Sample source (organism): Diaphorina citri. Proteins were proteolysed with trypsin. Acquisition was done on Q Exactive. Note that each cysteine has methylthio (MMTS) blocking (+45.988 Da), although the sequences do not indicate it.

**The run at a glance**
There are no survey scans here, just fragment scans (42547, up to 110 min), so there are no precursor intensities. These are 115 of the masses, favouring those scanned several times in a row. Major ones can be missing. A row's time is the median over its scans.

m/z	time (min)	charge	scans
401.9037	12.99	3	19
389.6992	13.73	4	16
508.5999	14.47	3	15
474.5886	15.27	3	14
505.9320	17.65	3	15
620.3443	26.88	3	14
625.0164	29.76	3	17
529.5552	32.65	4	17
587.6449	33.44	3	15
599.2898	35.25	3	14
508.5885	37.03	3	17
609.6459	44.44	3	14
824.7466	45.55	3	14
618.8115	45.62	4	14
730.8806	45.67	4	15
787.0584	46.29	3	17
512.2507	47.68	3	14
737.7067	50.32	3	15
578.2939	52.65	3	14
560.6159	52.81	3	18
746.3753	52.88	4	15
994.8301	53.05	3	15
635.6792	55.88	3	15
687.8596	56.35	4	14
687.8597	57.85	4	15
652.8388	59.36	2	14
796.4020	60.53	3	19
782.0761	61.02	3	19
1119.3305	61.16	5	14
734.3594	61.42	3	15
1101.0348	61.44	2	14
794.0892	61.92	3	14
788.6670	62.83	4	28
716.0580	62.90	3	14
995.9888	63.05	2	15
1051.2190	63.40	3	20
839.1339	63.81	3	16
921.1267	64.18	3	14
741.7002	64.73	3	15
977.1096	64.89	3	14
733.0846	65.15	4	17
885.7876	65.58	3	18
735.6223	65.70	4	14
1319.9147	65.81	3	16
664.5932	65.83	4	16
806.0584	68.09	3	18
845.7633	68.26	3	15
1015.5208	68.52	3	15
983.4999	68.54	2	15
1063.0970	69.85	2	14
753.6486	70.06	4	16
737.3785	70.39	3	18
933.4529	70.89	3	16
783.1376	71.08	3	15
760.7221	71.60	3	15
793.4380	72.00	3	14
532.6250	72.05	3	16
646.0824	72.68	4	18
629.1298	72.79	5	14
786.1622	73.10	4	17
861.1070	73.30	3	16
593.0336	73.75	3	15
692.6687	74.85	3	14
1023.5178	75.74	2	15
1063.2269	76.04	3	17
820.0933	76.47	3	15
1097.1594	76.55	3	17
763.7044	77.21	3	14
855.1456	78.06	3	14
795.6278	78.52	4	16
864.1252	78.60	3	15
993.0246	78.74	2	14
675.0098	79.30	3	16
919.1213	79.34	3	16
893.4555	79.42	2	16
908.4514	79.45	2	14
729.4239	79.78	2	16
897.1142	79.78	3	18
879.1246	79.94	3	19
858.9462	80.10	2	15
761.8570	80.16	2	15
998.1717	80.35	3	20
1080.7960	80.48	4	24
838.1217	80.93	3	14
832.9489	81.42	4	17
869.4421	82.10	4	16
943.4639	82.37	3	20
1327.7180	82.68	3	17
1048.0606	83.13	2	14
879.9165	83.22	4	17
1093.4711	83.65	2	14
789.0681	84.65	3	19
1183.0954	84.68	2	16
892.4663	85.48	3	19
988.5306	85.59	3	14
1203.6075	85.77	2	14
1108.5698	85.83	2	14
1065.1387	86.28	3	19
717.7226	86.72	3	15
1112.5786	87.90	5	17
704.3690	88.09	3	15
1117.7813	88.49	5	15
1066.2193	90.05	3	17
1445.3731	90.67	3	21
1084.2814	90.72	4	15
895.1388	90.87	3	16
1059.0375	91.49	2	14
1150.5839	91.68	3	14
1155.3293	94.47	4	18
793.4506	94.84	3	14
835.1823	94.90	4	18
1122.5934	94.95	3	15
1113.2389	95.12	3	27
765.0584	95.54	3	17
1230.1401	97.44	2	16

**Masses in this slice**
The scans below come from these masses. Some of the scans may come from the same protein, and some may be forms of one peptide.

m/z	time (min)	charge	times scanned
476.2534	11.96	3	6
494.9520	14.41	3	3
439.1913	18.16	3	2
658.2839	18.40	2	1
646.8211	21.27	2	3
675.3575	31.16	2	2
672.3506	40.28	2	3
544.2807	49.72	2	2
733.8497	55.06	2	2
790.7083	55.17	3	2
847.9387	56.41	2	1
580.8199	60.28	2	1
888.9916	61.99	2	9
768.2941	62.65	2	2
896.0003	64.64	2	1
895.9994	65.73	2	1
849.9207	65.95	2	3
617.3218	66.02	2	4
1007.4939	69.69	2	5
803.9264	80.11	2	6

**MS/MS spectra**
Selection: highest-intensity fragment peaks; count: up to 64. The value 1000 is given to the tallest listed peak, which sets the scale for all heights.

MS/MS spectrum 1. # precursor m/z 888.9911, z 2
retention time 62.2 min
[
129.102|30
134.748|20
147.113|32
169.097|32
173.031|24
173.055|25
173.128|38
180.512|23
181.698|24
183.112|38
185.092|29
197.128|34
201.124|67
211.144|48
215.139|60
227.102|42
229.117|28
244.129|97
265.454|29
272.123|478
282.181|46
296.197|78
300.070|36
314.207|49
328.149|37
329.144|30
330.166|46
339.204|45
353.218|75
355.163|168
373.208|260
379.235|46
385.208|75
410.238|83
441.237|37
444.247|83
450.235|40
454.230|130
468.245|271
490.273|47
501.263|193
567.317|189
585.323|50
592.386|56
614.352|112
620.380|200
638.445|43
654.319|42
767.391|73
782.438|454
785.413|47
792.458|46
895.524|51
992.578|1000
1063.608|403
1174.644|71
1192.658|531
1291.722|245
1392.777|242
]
Putative IDs:
1. DGVLTVEAPLPALGAPEK - very strong, 99%
From: Alpha-crystallin B chain (LOC103518597, A0A1S4EMS5)
Marked peaks:
- y1-H2O, 129.102
- y1, 147.113
- internal AP, 169.097
- b2, 173.055
- internal TV-CO, 173.128
- internal TV-H2O, 183.112
- internal LT-H2O, 197.128
- internal TV, 201.124
- internal PL, 211.144
- internal LT, 215.139
- internal PE, 227.102
- internal VE, 229.117
- a3, 244.129
- b3, 272.123
- internal APL, 282.181
- internal VLT-H2O, 296.197
- internal VLT, 314.207
- internal TVE, 330.166
- internal PALG, 339.204
- internal GAPE, 355.163
- y3, 373.208
- internal APLP, 379.235
- b4, 385.208
- internal PALGA, 410.238
- y4, 444.247
- b5-H2O, 468.245
- y5, 501.263
- b6-H2O, 567.317
- b6, 585.323
- y6, 614.352
- b8-H2O, 767.391
- y8, 782.438
- b8, 785.413
- y9, 895.524
- y10, 992.578
- y11, 1063.608
- y12-H2O, 1174.644
- y12, 1192.658
- y13, 1291.722
- y14, 1392.777

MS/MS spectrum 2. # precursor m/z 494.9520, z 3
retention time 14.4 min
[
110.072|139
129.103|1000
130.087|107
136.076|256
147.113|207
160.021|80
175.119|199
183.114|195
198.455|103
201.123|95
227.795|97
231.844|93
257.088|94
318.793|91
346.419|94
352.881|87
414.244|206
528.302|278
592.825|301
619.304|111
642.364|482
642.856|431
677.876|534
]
Putative IDs:
1. KAVEVETNAPIRR - very strong, 99%
From: NADH dehydrogenase [ubiquinone] iron-sulfur protein 7, mitochondrial-like (LOC103511148, A0A1S4EDN7)
Marked peaks:
- y1, 175.119
- b2-NH3, 183.114
- y7 2+, 414.244
- y9 2+, 528.302
- y10 2+, 592.825
- y11 2+, 642.364
- y12 2+, 677.876

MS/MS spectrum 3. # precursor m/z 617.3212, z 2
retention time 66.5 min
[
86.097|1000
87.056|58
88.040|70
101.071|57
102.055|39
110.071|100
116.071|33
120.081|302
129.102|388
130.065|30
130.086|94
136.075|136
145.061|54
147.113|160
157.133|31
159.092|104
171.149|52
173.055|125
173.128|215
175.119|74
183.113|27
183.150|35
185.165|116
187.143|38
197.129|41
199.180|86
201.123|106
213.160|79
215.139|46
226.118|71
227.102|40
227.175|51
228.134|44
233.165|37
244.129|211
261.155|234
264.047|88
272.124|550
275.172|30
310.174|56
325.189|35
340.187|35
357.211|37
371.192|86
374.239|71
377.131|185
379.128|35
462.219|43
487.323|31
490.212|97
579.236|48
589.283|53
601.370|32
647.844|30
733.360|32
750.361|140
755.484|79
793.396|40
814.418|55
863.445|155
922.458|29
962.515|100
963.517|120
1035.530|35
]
Putative IDs:
1. DGVVLCNLINK - very strong, 99%
From: Calponin (LOC103513027, A0A1S3D7F8)
Marked peaks:
- immonium L/I, 86.097
- immonium N, 87.056
- a1, 88.040
- y1-H2O, 129.102
- y1-NH3, 130.086
- a2, 145.061
- y1, 147.113
- b2, 173.055
- internal VL-CO, 185.165
- internal LI-CO, 199.180
- internal VL, 213.160
- internal LI, 227.175
- internal NL, 228.134
- a3, 244.129
- y2, 261.155
- internal CN, 264.047
- b3, 272.124
- y3-NH3, 357.211
- b4, 371.192
- y3, 374.239
- internal LCN, 377.131
- y4, 487.323
- internal LCNL, 490.212
- y5, 601.370
- y6, 750.361
- y7, 863.445
- y8, 962.515
- y8 isotope, 963.517

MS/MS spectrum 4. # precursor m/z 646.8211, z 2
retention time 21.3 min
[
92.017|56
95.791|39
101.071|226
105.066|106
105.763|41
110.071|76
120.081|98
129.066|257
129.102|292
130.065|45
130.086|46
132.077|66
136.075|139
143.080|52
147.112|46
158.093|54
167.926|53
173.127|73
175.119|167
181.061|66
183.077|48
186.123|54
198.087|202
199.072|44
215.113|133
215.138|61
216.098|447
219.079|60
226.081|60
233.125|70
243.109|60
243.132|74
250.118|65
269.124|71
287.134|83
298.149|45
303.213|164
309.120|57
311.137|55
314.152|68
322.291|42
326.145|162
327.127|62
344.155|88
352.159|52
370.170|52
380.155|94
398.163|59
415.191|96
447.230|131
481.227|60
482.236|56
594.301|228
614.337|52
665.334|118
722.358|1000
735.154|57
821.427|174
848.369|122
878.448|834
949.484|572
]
Putative IDs:
1. GASQAGVGAFGNTR - very strong, 99%
From: Calponin (LOC103513027, A0A1S3D7F8)
Marked peaks:
- a2, 101.071
- immonium F, 120.081
- b2, 129.066
- y1-NH3, 158.093
- y1, 175.119
- b3-H2O, 198.087
- b3, 216.098
- internal ASQ-H2O, 269.124
- internal ASQ, 287.134
- b4-H2O, 326.145
- b4-NH3, 327.127
- b4, 344.155
- b5-NH3, 398.163
- b5, 415.191
- y4, 447.230
- y5, 594.301
- y6, 665.334
- y7, 722.358
- y8, 821.427
- y9, 878.448
- y10, 949.484

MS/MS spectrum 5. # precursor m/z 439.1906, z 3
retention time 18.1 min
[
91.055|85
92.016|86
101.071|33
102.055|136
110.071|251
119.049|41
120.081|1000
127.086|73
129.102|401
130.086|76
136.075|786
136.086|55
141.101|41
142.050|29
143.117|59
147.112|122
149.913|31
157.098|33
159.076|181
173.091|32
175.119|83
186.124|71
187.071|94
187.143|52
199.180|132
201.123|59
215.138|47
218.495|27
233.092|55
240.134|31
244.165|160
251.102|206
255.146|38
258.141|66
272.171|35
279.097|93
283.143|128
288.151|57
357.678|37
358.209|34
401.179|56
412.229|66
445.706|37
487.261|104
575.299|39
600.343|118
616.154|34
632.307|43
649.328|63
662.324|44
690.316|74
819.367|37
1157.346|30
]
Putative IDs:
1. FYDAEDYHQK - very strong, 99%
From: peptide-methionine (S)-S-oxide reductase (LOC103506366, A0A3Q0ISB0)
Marked peaks:
- immonium Q, 101.071
- immonium E, 102.055
- immonium H, 110.071
- immonium F, 120.081
- y1-H2O, 129.102
- y1-NH3, 130.086
- immonium Y, 136.075
- y1, 147.112
- internal DA-CO, 159.076
- internal DA, 187.071
- internal YD-CO, 251.102
- y2-NH3, 258.141
- internal YD, 279.097
- a2, 283.143
- y4 2+, 288.151
- y6-H2O 2+, 401.179
- y3, 412.229
- y7 2+, 445.706
- y4, 575.299
- y5, 690.316
- y6, 819.367

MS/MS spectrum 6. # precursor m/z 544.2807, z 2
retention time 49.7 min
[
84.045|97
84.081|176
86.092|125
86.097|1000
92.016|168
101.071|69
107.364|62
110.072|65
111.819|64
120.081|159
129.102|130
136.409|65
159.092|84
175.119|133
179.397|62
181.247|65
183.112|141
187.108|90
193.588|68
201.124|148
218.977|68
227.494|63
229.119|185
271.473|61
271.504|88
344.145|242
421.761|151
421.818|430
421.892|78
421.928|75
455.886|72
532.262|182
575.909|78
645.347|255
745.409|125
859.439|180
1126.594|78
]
Putative IDs:
1. LDDVLNWGR - very strong, 99%
From: NADH dehydrogenase [ubiquinone] iron-sulfur protein 7, mitochondrial-like (LOC103511148, A0A1S4EDN7)
Marked peaks:
- immonium L/I, 86.097
- immonium W, 159.092
- y1, 175.119
- a2, 201.124
- b2, 229.119
- b3, 344.145
- y4, 532.262
- y5, 645.347
- y7, 859.439

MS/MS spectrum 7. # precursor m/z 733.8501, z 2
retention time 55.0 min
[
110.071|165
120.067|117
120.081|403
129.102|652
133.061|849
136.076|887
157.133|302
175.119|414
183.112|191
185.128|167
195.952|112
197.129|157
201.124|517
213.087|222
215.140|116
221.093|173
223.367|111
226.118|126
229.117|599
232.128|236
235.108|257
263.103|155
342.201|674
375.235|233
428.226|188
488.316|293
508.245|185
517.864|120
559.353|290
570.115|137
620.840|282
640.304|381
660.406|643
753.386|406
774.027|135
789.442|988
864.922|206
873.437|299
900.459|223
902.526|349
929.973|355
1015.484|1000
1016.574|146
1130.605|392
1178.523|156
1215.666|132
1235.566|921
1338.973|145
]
Putative IDs: unidentified

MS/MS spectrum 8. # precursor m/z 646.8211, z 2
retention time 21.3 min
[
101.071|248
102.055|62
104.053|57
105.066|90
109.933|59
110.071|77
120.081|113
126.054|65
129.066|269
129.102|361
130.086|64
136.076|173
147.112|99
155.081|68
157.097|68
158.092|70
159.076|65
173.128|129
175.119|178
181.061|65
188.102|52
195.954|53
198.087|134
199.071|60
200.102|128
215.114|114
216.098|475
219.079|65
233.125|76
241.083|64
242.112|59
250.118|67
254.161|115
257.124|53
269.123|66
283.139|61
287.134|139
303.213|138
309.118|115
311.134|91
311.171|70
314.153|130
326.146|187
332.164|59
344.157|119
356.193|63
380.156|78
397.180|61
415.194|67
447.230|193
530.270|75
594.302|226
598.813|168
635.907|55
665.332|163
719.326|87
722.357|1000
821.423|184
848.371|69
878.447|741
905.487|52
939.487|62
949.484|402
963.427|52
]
The same precursor as scan 4 and at about the same time. Recurring here: scan 4's y1, y4, y5, y6, y7, y8, y9 and y10.
Putative IDs:
1. GASQAGVGAFGNTR - very strong, 99%
From: Calponin (LOC103513027, A0A1S3D7F8)
Marked peaks:
- a2, 101.071
- immonium F, 120.081
- b2, 129.066
- internal GV-CO, 129.102
- internal GV, 157.097
- y1-NH3, 158.092
- internal AS, 159.076
- y1, 175.119
- a3, 188.102
- b3-H2O, 198.087
- internal QA, 200.102
- b3, 216.098
- internal QAG, 257.124
- internal ASQ-H2O, 269.123
- internal ASQ, 287.134
- b4-H2O, 326.146
- b4, 344.157
- internal QAGV, 356.193
- b5-H2O, 397.180
- b5, 415.194
- y4, 447.230
- y11-H2O 2+, 530.270
- y5, 594.302
- y6, 665.332
- y7, 722.357
- y8, 821.423
- y9, 878.447
- y10, 949.484

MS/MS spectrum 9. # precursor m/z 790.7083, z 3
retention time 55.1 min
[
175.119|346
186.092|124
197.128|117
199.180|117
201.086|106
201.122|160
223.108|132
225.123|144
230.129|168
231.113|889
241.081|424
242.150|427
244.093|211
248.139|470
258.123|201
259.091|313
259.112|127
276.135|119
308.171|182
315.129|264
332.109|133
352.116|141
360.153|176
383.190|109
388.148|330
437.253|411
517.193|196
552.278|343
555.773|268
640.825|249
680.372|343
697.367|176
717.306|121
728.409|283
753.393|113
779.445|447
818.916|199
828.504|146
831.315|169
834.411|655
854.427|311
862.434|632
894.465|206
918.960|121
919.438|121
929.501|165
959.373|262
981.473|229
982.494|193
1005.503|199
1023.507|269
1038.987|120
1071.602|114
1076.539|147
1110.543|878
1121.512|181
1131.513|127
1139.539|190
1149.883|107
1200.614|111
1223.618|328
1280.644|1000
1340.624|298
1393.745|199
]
Putative IDs:
1. QFEEEADQLGLSEDVKN[+0.9840]YVR - very strong, 99%
From: peptide-methionine (S)-S-oxide reductase (LOC103506366, A0A3Q0ISB0)
Marked peaks:
- y1, 175.119
- internal EA, 201.086
- internal LS, 201.122
- internal EE-H2O, 241.081
- internal QL, 242.150
- internal DQ, 244.093
- a2, 248.139
- b2-H2O, 258.123
- internal EE, 259.091
- b2-NH3, 259.112
- b2, 276.135
- internal ADQ, 315.129
- internal SED, 332.109
- b3-NH3, 388.148
- y3, 437.253
- b4-NH3, 517.193
- y4, 552.278
- y9 2+, 555.773
- y11 2+, 640.825
- y5, 680.372
- y12 2+, 697.367
- y6, 779.445
- y14 2+, 818.916
- b7-H2O, 831.315
- y15 2+, 854.427
- y7, 894.465
- y16 2+, 918.960
- b8-H2O, 959.373
- y8-H2O, 1005.503
- y8, 1023.507
- y18-H2O 2+, 1038.987
- y9, 1110.543
- y19 2+, 1121.512
- y10, 1223.618
- y11, 1280.644
- y12, 1393.745

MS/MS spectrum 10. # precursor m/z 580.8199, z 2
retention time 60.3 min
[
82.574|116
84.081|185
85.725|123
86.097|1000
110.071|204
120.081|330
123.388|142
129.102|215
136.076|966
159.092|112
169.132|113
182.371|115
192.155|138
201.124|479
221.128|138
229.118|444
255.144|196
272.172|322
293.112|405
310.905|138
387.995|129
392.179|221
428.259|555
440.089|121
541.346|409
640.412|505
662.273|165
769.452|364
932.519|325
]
Putative IDs:
1. DLYEVLGVPR - very strong, 99%
From: DnaJ homolog shv isoform X1 (LOC103512511, A0A1S3D6J2)
Marked peaks:
- immonium L/I, 86.097
- immonium Y, 136.076
- a2, 201.124
- b2, 229.118
- y2-NH3, 255.144
- y2, 272.172
- internal YE, 293.112
- b3, 392.179
- y4, 428.259
- y5, 541.346
- y6, 640.412
- y7, 769.452
- y8, 932.519

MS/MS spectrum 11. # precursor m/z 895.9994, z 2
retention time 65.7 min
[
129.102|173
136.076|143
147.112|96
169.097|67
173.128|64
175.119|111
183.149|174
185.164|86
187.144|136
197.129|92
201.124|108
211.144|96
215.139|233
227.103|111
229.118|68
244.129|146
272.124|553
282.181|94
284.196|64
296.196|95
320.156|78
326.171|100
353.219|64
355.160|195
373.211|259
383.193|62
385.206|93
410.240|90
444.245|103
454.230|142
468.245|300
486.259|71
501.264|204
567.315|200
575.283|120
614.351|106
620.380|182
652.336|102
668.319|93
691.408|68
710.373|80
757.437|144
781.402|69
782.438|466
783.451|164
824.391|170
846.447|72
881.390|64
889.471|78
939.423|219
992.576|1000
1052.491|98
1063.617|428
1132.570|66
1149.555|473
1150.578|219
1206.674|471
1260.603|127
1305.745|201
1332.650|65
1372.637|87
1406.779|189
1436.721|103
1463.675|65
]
Against scan 1, the neutral mass is about 14.02 Da heavier. The peaks in common include scan 1's y1, y3, y4, y5, y6, y8, y10 and y11. Moved by the same mass: that scan's y12 to 1206.674, y13 to 1305.745, y14 to 1406.779.
Putative IDs:
1. DGVLTVE[+14.0157]APLPALGAPEK - strong, 90%
From: Alpha-crystallin B chain (LOC103518597, A0A1S4EMS5)
Marked peaks:
- y1-H2O, 129.102
- y1, 147.112
- internal AP, 169.097
- internal TV-CO, 173.128
- internal PL-CO, 183.149
- internal LT-CO, 187.144
- internal LT-H2O, 197.129
- internal TV, 201.124
- internal PL, 211.144
- internal LT, 215.139
- internal PE, 227.103
- a3, 244.129
- b3, 272.124
- internal APL, 282.181
- internal GAPE, 355.160
- y3, 373.211
- b4, 385.206
- internal PALGA, 410.240
- y4, 444.245
- b5-H2O, 468.245
- b5, 486.259
- y5, 501.264
- b6-H2O, 567.315
- y6, 614.351
- b7-H2O, 710.373
- b8-H2O, 781.402
- y8, 782.438
- y10, 992.576
- y11, 1063.617
- y12, 1206.674
- y13, 1305.745
- y14, 1406.779

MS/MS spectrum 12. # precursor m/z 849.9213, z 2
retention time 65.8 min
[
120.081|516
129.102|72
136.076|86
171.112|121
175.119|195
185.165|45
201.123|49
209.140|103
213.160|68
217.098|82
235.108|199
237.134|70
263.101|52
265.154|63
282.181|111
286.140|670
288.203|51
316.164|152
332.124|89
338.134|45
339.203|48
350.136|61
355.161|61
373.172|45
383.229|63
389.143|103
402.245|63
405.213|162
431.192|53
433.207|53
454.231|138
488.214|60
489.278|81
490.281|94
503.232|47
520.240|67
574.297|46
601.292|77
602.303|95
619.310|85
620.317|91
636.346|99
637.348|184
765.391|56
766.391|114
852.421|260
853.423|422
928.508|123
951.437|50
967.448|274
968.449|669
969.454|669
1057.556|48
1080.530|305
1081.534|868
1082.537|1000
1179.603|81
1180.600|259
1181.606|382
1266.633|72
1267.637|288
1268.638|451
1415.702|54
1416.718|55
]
Putative IDs:
1. LGDFSVIDSEFSNIR - very strong, 99%
From: Alpha-crystallin B chain (LOC103518597, A0A1S4EMS5)
Marked peaks:
- immonium F, 120.081
- b2, 171.112
- y1, 175.119
- b3, 286.140
- y2, 288.203
- internal DFS-H2O, 332.124
- internal DFS, 350.136
- y3, 402.245
- a4, 405.213
- b4, 433.207
- y4, 489.278
- b5, 520.240
- b6-H2O, 601.292
- b6, 619.310
- y5, 636.346
- y6, 765.391
- y7, 852.421
- y8, 967.448
- y9, 1080.530
- y10, 1179.603
- y11, 1266.633

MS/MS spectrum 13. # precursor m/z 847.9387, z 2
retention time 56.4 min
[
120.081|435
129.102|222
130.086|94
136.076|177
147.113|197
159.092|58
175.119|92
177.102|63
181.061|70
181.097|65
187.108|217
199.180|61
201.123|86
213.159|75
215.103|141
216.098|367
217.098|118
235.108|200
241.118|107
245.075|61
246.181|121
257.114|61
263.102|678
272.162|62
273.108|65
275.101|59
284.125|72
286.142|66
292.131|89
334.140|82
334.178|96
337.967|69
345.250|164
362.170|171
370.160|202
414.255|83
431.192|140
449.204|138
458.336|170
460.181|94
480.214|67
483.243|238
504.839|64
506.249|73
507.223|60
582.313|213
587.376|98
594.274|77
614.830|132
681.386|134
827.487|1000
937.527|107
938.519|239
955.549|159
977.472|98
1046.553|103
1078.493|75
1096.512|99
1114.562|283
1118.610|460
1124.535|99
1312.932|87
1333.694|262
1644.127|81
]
Putative IDs:
1. FDVSQYQPE[+14.0157]EIVVK - strong, 85%
From: Alpha-crystallin B chain (LOC103518597, A0A1S4EMS5)
Marked peaks:
- immonium F, 120.081
- y1-H2O, 129.102
- y1-NH3, 130.086
- immonium Y, 136.076
- y1, 147.113
- internal VS, 187.108
- internal IV, 213.159
- internal DV, 215.103
- internal SQ, 216.098
- a2, 235.108
- internal PE[+14.0157], 241.118
- y2, 246.181
- b2, 263.102
- internal E[+14.0157]E, 273.108
- internal QY, 292.131
- a3, 334.178
- y3, 345.250
- b3, 362.170
- internal PE[+14.0157]E, 370.160
- b4-H2O, 431.192
- b4, 449.204
- y4, 458.336
- internal PE[+14.0157]EI, 483.243
- internal SQYQ, 507.223
- internal PE[+14.0157]EIV, 582.313
- y5, 587.376
- y10-H2O 2+, 614.830
- internal PE[+14.0157]EIVV, 681.386
- y7, 827.487
- y8-H2O, 937.527
- y8-NH3, 938.519
- y8, 955.549
- y9, 1118.610
- y11, 1333.694

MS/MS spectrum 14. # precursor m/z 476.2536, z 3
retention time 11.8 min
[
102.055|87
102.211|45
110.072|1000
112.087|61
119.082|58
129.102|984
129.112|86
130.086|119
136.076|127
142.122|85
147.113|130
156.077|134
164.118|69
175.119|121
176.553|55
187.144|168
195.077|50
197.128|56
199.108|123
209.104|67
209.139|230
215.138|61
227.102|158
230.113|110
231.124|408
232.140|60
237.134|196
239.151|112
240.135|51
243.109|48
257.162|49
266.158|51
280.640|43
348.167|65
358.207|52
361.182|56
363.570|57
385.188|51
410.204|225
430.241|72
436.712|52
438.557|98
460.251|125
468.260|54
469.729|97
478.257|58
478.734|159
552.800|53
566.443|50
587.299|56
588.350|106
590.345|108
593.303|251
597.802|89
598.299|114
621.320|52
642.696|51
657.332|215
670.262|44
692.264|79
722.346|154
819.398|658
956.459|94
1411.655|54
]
Putative IDs:
1. LTQKHPEYTGPR - very strong, 99%
From: Calponin (LOC103513027, A0A1S3D7F8)
Marked peaks:
- immonium E, 102.055
- immonium H, 110.072
- immonium R-NH3, 112.087
- immonium Y, 136.076
- y1, 175.119
- a2, 187.144
- b2-H2O, 197.128
- internal PE-CO, 199.108
- b2, 215.138
- internal PE, 227.102
- internal TQ, 230.113
- internal QK, 257.162
- internal TQK, 358.207
- y7 2+, 410.204
- y4, 430.241
- y11 3+, 438.557
- y8-H2O 2+, 469.729
- y8 2+, 478.734
- b5-H2O, 590.345
- y5, 593.303
- y10-H2O 2+, 597.802
- y10-NH3 2+, 598.299
- y11 2+, 657.332
- y6, 722.346
- y7, 819.398
- y8, 956.459

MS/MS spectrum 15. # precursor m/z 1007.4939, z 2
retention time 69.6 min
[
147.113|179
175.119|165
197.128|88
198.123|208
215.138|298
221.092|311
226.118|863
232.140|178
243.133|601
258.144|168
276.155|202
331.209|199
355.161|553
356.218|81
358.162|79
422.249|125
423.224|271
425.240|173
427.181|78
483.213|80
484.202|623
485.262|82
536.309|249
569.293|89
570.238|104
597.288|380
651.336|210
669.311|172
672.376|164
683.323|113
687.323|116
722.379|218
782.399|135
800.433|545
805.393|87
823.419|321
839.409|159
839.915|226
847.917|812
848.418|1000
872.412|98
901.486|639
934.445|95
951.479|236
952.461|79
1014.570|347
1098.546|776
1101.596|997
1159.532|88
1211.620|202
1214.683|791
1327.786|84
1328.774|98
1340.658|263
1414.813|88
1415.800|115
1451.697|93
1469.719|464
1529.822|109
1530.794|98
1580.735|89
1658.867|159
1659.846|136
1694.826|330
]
Putative IDs:
1. YGVPQEEIFQTADLFEK - very strong, 99%
From: Calponin (LOC103513027, A0A1S3D7F8)
Marked peaks:
- y1, 147.113
- b2, 221.092
- y2-H2O, 258.144
- y2, 276.155
- internal PQE, 355.161
- y3, 423.224
- internal PQEE, 484.202
- y4, 536.309
- internal PQEEI, 597.288
- y5, 651.336
- y7, 823.419
- y14-NH3 2+, 839.409
- y14-NH3 2+ isotope, 839.915
- y14 2+, 847.917
- y14 2+ isotope, 848.418
- y8-NH3, 934.445
- y8, 951.479
- y9, 1098.546
- y10, 1211.620
- y12-H2O, 1451.697
- y12, 1469.719
- y13-NH3, 1580.735
- y14, 1694.826

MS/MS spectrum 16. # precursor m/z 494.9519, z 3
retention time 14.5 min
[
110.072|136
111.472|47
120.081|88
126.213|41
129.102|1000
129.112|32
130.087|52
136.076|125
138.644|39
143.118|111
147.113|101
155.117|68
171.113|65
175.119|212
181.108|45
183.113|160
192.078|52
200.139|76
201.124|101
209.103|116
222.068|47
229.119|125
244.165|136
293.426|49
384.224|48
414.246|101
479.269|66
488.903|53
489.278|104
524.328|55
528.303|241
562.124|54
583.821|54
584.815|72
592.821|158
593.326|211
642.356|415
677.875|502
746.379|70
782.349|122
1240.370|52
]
The same precursor as scan 2 and at about the same time. The peaks in common include that scan's y1, y7 2+, y9 2+, y10 2+, y11 2+ and y12 2+.
Putative IDs:
1. KAVEVETNAPIRR - very strong, 99%
From: NADH dehydrogenase [ubiquinone] iron-sulfur protein 7, mitochondrial-like (LOC103511148, A0A1S4EDN7)
Marked peaks:
- immonium R, 129.112
- y1, 175.119
- b2-NH3, 183.113
- b2, 200.139
- y7 2+, 414.246
- precursor-NH3 3+, 489.278
- y4-NH3, 524.328
- y9 2+, 528.303
- y10-H2O 2+, 583.821
- y10 2+, 592.821
- y10 2+ isotope, 593.326
- y11 2+, 642.356
- y12 2+, 677.875

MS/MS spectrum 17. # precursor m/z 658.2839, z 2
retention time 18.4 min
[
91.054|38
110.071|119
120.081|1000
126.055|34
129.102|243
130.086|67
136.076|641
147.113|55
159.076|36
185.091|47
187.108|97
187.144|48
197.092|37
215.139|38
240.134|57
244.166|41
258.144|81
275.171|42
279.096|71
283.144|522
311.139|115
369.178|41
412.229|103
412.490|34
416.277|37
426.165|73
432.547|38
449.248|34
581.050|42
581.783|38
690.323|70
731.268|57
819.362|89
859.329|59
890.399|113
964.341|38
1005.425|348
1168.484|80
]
The same neutral mass as scan 5, in a different charge state and at about the same time. Recurring here: that scan's y1, y3, y5 and y6.
Putative IDs:
1. FYDAEDYHQK - very strong, 99%
From: peptide-methionine (S)-S-oxide reductase (LOC103506366, A0A3Q0ISB0)
Marked peaks:
- immonium H, 110.071
- immonium F, 120.081
- y1-H2O, 129.102
- y1-NH3, 130.086
- immonium Y, 136.076
- y1, 147.113
- y2-NH3, 258.144
- y2, 275.171
- internal YD, 279.096
- a2, 283.144
- b2, 311.139
- y3, 412.229
- b3, 426.165
- y5, 690.323
- y6, 819.362
- y7, 890.399
- y8, 1005.425
- y9, 1168.484

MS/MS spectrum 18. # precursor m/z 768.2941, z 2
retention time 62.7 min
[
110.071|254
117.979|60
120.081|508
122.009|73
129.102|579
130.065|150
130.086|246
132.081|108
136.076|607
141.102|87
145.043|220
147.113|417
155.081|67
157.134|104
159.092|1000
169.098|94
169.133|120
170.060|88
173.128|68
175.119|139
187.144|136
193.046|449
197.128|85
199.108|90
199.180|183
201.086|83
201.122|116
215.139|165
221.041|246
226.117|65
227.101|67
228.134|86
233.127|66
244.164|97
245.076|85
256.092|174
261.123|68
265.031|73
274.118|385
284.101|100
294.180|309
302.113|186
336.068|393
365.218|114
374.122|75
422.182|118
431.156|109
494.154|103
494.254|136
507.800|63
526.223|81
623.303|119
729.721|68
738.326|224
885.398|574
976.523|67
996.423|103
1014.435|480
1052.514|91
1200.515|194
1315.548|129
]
Putative IDs: none found

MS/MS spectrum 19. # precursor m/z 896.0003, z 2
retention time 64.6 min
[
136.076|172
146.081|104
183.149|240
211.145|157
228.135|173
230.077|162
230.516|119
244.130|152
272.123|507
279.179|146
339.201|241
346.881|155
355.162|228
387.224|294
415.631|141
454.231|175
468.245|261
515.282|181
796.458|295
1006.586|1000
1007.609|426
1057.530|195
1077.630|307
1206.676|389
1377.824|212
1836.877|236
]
Putative IDs:
1. DGVLTVEAPLPALGAPE[+14.0157]K - weak, 40%
From: Alpha-crystallin B chain (LOC103518597, A0A1S4EMS5), if the peptide is right
Marked peaks:
- internal PL-CO, 183.149
- internal PL, 211.145
- a3, 244.130
- b3, 272.123
- internal PALG, 339.201
- y3, 387.224
- b5-H2O, 468.245
- y5, 515.282
- y8, 796.458
- y10, 1006.586
- y11, 1077.630
- y12, 1206.676

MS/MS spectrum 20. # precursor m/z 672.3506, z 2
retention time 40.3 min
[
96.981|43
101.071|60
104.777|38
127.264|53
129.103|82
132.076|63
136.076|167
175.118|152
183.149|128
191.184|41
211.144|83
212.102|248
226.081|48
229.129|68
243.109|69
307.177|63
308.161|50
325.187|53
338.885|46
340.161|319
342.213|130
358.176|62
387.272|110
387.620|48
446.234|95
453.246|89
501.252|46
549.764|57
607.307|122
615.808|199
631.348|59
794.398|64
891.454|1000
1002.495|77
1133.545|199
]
Putative IDs:
1. LPNQPYEDVLR - very strong, 99%
From: Calponin (LOC103513027, A0A1S3D7F8)
Marked peaks:
- immonium Q, 101.071
- immonium Y, 136.076
- y1, 175.118
- a2, 183.149
- b2, 211.144
- internal PN, 212.102
- internal NQ, 243.109
- b3-H2O, 307.177
- b3-NH3, 308.161
- b3, 325.187
- internal PNQ, 340.161
- y3, 387.272
- y7 2+, 446.234
- b4, 453.246
- y8-H2O 2+, 501.252
- y10-NH3 2+, 607.307
- y10 2+, 615.808
- y5, 631.348
- y6, 794.398
- y7, 891.454
- y8-NH3, 1002.495
- y9, 1133.545

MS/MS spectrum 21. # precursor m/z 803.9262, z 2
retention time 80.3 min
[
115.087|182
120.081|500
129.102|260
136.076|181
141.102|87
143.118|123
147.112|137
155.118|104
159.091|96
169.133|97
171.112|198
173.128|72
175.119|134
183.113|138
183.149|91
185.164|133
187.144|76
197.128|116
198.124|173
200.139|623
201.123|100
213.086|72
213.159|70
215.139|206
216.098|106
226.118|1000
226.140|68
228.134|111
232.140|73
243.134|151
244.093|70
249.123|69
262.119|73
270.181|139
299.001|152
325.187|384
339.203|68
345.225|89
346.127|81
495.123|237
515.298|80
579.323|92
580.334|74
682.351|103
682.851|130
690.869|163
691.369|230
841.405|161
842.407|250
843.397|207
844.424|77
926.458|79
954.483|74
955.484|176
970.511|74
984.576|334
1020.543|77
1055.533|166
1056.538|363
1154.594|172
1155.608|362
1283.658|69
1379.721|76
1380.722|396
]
Putative IDs:
1. NIPQVTLCLYALGR - very strong, 99%
From: Calponin (LOC103513027, A0A1S3D7F8)
Marked peaks:
- immonium Y, 136.076
- y1, 175.119
- a2, 200.139
- b2, 228.134
- y2, 232.140
- b3, 325.187
- internal IPQ, 339.203
- y3, 345.225
- y5, 579.323
- y7, 841.405
- y8, 954.483
- y9, 1055.533
- y10, 1154.594
- y12, 1379.721

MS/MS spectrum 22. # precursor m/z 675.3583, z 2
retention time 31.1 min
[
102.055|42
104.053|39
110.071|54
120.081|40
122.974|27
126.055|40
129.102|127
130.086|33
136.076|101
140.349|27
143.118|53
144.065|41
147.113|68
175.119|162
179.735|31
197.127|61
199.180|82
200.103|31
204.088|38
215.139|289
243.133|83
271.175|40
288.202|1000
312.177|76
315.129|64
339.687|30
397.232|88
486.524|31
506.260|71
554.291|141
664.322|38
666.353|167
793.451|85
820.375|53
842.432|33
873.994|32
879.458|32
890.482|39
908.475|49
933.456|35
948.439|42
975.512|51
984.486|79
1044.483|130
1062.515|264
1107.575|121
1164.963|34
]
Putative IDs: unknown

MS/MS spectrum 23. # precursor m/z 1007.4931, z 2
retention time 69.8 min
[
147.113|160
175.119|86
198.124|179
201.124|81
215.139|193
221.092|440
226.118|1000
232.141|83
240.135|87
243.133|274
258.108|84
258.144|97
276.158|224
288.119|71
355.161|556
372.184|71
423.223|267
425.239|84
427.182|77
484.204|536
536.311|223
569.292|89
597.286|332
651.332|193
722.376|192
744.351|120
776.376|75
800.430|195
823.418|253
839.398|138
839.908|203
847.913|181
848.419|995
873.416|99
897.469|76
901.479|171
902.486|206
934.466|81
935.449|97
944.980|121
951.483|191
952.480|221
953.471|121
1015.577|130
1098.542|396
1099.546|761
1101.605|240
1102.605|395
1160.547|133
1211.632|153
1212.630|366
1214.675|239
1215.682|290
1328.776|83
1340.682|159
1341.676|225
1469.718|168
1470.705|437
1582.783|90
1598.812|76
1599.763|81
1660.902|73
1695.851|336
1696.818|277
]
The same precursor as scan 15 and at about the same time. Recurring here: scan 15's y4, y5, y7, y8, y9, y10, y12 and y14 2+.
Putative IDs:
1. YGVPQEEIFQTADLFEK - very strong, 99%
From: Calponin (LOC103513027, A0A1S3D7F8)
Marked peaks:
- y1, 147.113
- b2, 221.092
- y2-H2O, 258.144
- y2, 276.158
- internal TAD, 288.119
- internal PQE, 355.161
- y3, 423.223
- internal PQEE, 484.204
- y4, 536.311
- internal PQEEI, 597.286
- y5, 651.332
- y6, 722.376
- y7, 823.418
- y14-NH3 2+, 839.398
- y14-NH3 2+ isotope, 839.908
- y14 2+, 847.913
- y15 2+, 897.469
- y8-NH3, 934.466
- y8, 951.483
- y8 isotope, 952.480
- y9, 1098.542
- y10, 1211.632
- y11, 1340.682
- y11 isotope, 1341.676
- y12, 1469.718

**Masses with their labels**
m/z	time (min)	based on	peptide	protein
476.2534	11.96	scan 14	LTQKHPEYTGPR	Calponin (A0A1S3D7F8)
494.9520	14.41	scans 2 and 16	KAVEVETNAPIRR	NADH dehydrogenase [ubiquinone] iron-sulfur protein 7, mitochondrial-like (A0A1S4EDN7)
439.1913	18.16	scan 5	FYDAEDYHQK	peptide-methionine (S)-S-oxide reductase (A0A3Q0ISB0)
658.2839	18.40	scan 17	FYDAEDYHQK	peptide-methionine (S)-S-oxide reductase (A0A3Q0ISB0)
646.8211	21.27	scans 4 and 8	GASQAGVGAFGNTR	Calponin (A0A1S3D7F8)
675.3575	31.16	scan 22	unknown	-
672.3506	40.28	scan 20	LPNQPYEDVLR	Calponin (A0A1S3D7F8)
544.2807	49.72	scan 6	LDDVLNWGR	NADH dehydrogenase [ubiquinone] iron-sulfur protein 7, mitochondrial-like (A0A1S4EDN7)
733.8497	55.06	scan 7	unknown	-
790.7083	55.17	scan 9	QFEEEADQLGLSEDVKN[+0.9840]YVR	peptide-methionine (S)-S-oxide reductase (A0A3Q0ISB0)
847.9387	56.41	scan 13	FDVSQYQPE[+14.0157]EIVVK	Alpha-crystallin B chain (A0A1S4EMS5)
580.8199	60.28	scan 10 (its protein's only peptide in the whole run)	DLYEVLGVPR	DnaJ homolog shv isoform X1 (A0A1S3D6J2) (rests on one peptide)
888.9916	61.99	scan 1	DGVLTVEAPLPALGAPEK	Alpha-crystallin B chain (A0A1S4EMS5)
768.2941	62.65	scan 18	unknown	-
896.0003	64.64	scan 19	DGVLTVEAPLPALGAPE[+14.0157]K (only a guess)	Alpha-crystallin B chain (A0A1S4EMS5), if the peptide is right
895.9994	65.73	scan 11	DGVLTVE[+14.0157]APLPALGAPEK	Alpha-crystallin B chain (A0A1S4EMS5)
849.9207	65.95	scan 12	LGDFSVIDSEFSNIR	Alpha-crystallin B chain (A0A1S4EMS5)
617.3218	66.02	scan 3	DGVVLCNLINK	Calponin (A0A1S3D7F8)
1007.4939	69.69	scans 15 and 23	YGVPQEEIFQTADLFEK	Calponin (A0A1S3D7F8)
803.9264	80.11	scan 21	NIPQVTLCLYALGR	Calponin (A0A1S3D7F8)

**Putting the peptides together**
- Scans 1, 11, 12 and 13: 3 peptides of Alpha-crystallin B chain (LOC103518597, A0A1S4EMS5). These scans cover residues 13-27, 111-124 and 171-188 of its 194 residues. Scan 19 may belong here too.
- Scans 2, 6 and 16: 2 peptides of NADH dehydrogenase [ubiquinone] iron-sulfur protein 7, mitochondrial-like (LOC103511148, A0A1S4EDN7). These scans cover residues 34-46 and 68-76 of its 146 residues.
- Scans 3, 4, 8, 14, 15, 20, 21 and 23: 6 peptides of Calponin (LOC103513027, A0A1S3D7F8). These scans cover residues 24-45, 77-93, 95-120 and 154-167 of its 169 residues.
- Scans 5, 9 and 17: 2 peptides of peptide-methionine (S)-S-oxide reductase (LOC103506366, A0A3Q0ISB0). These scans cover residues 93-102 and 144-163 of its 176 residues.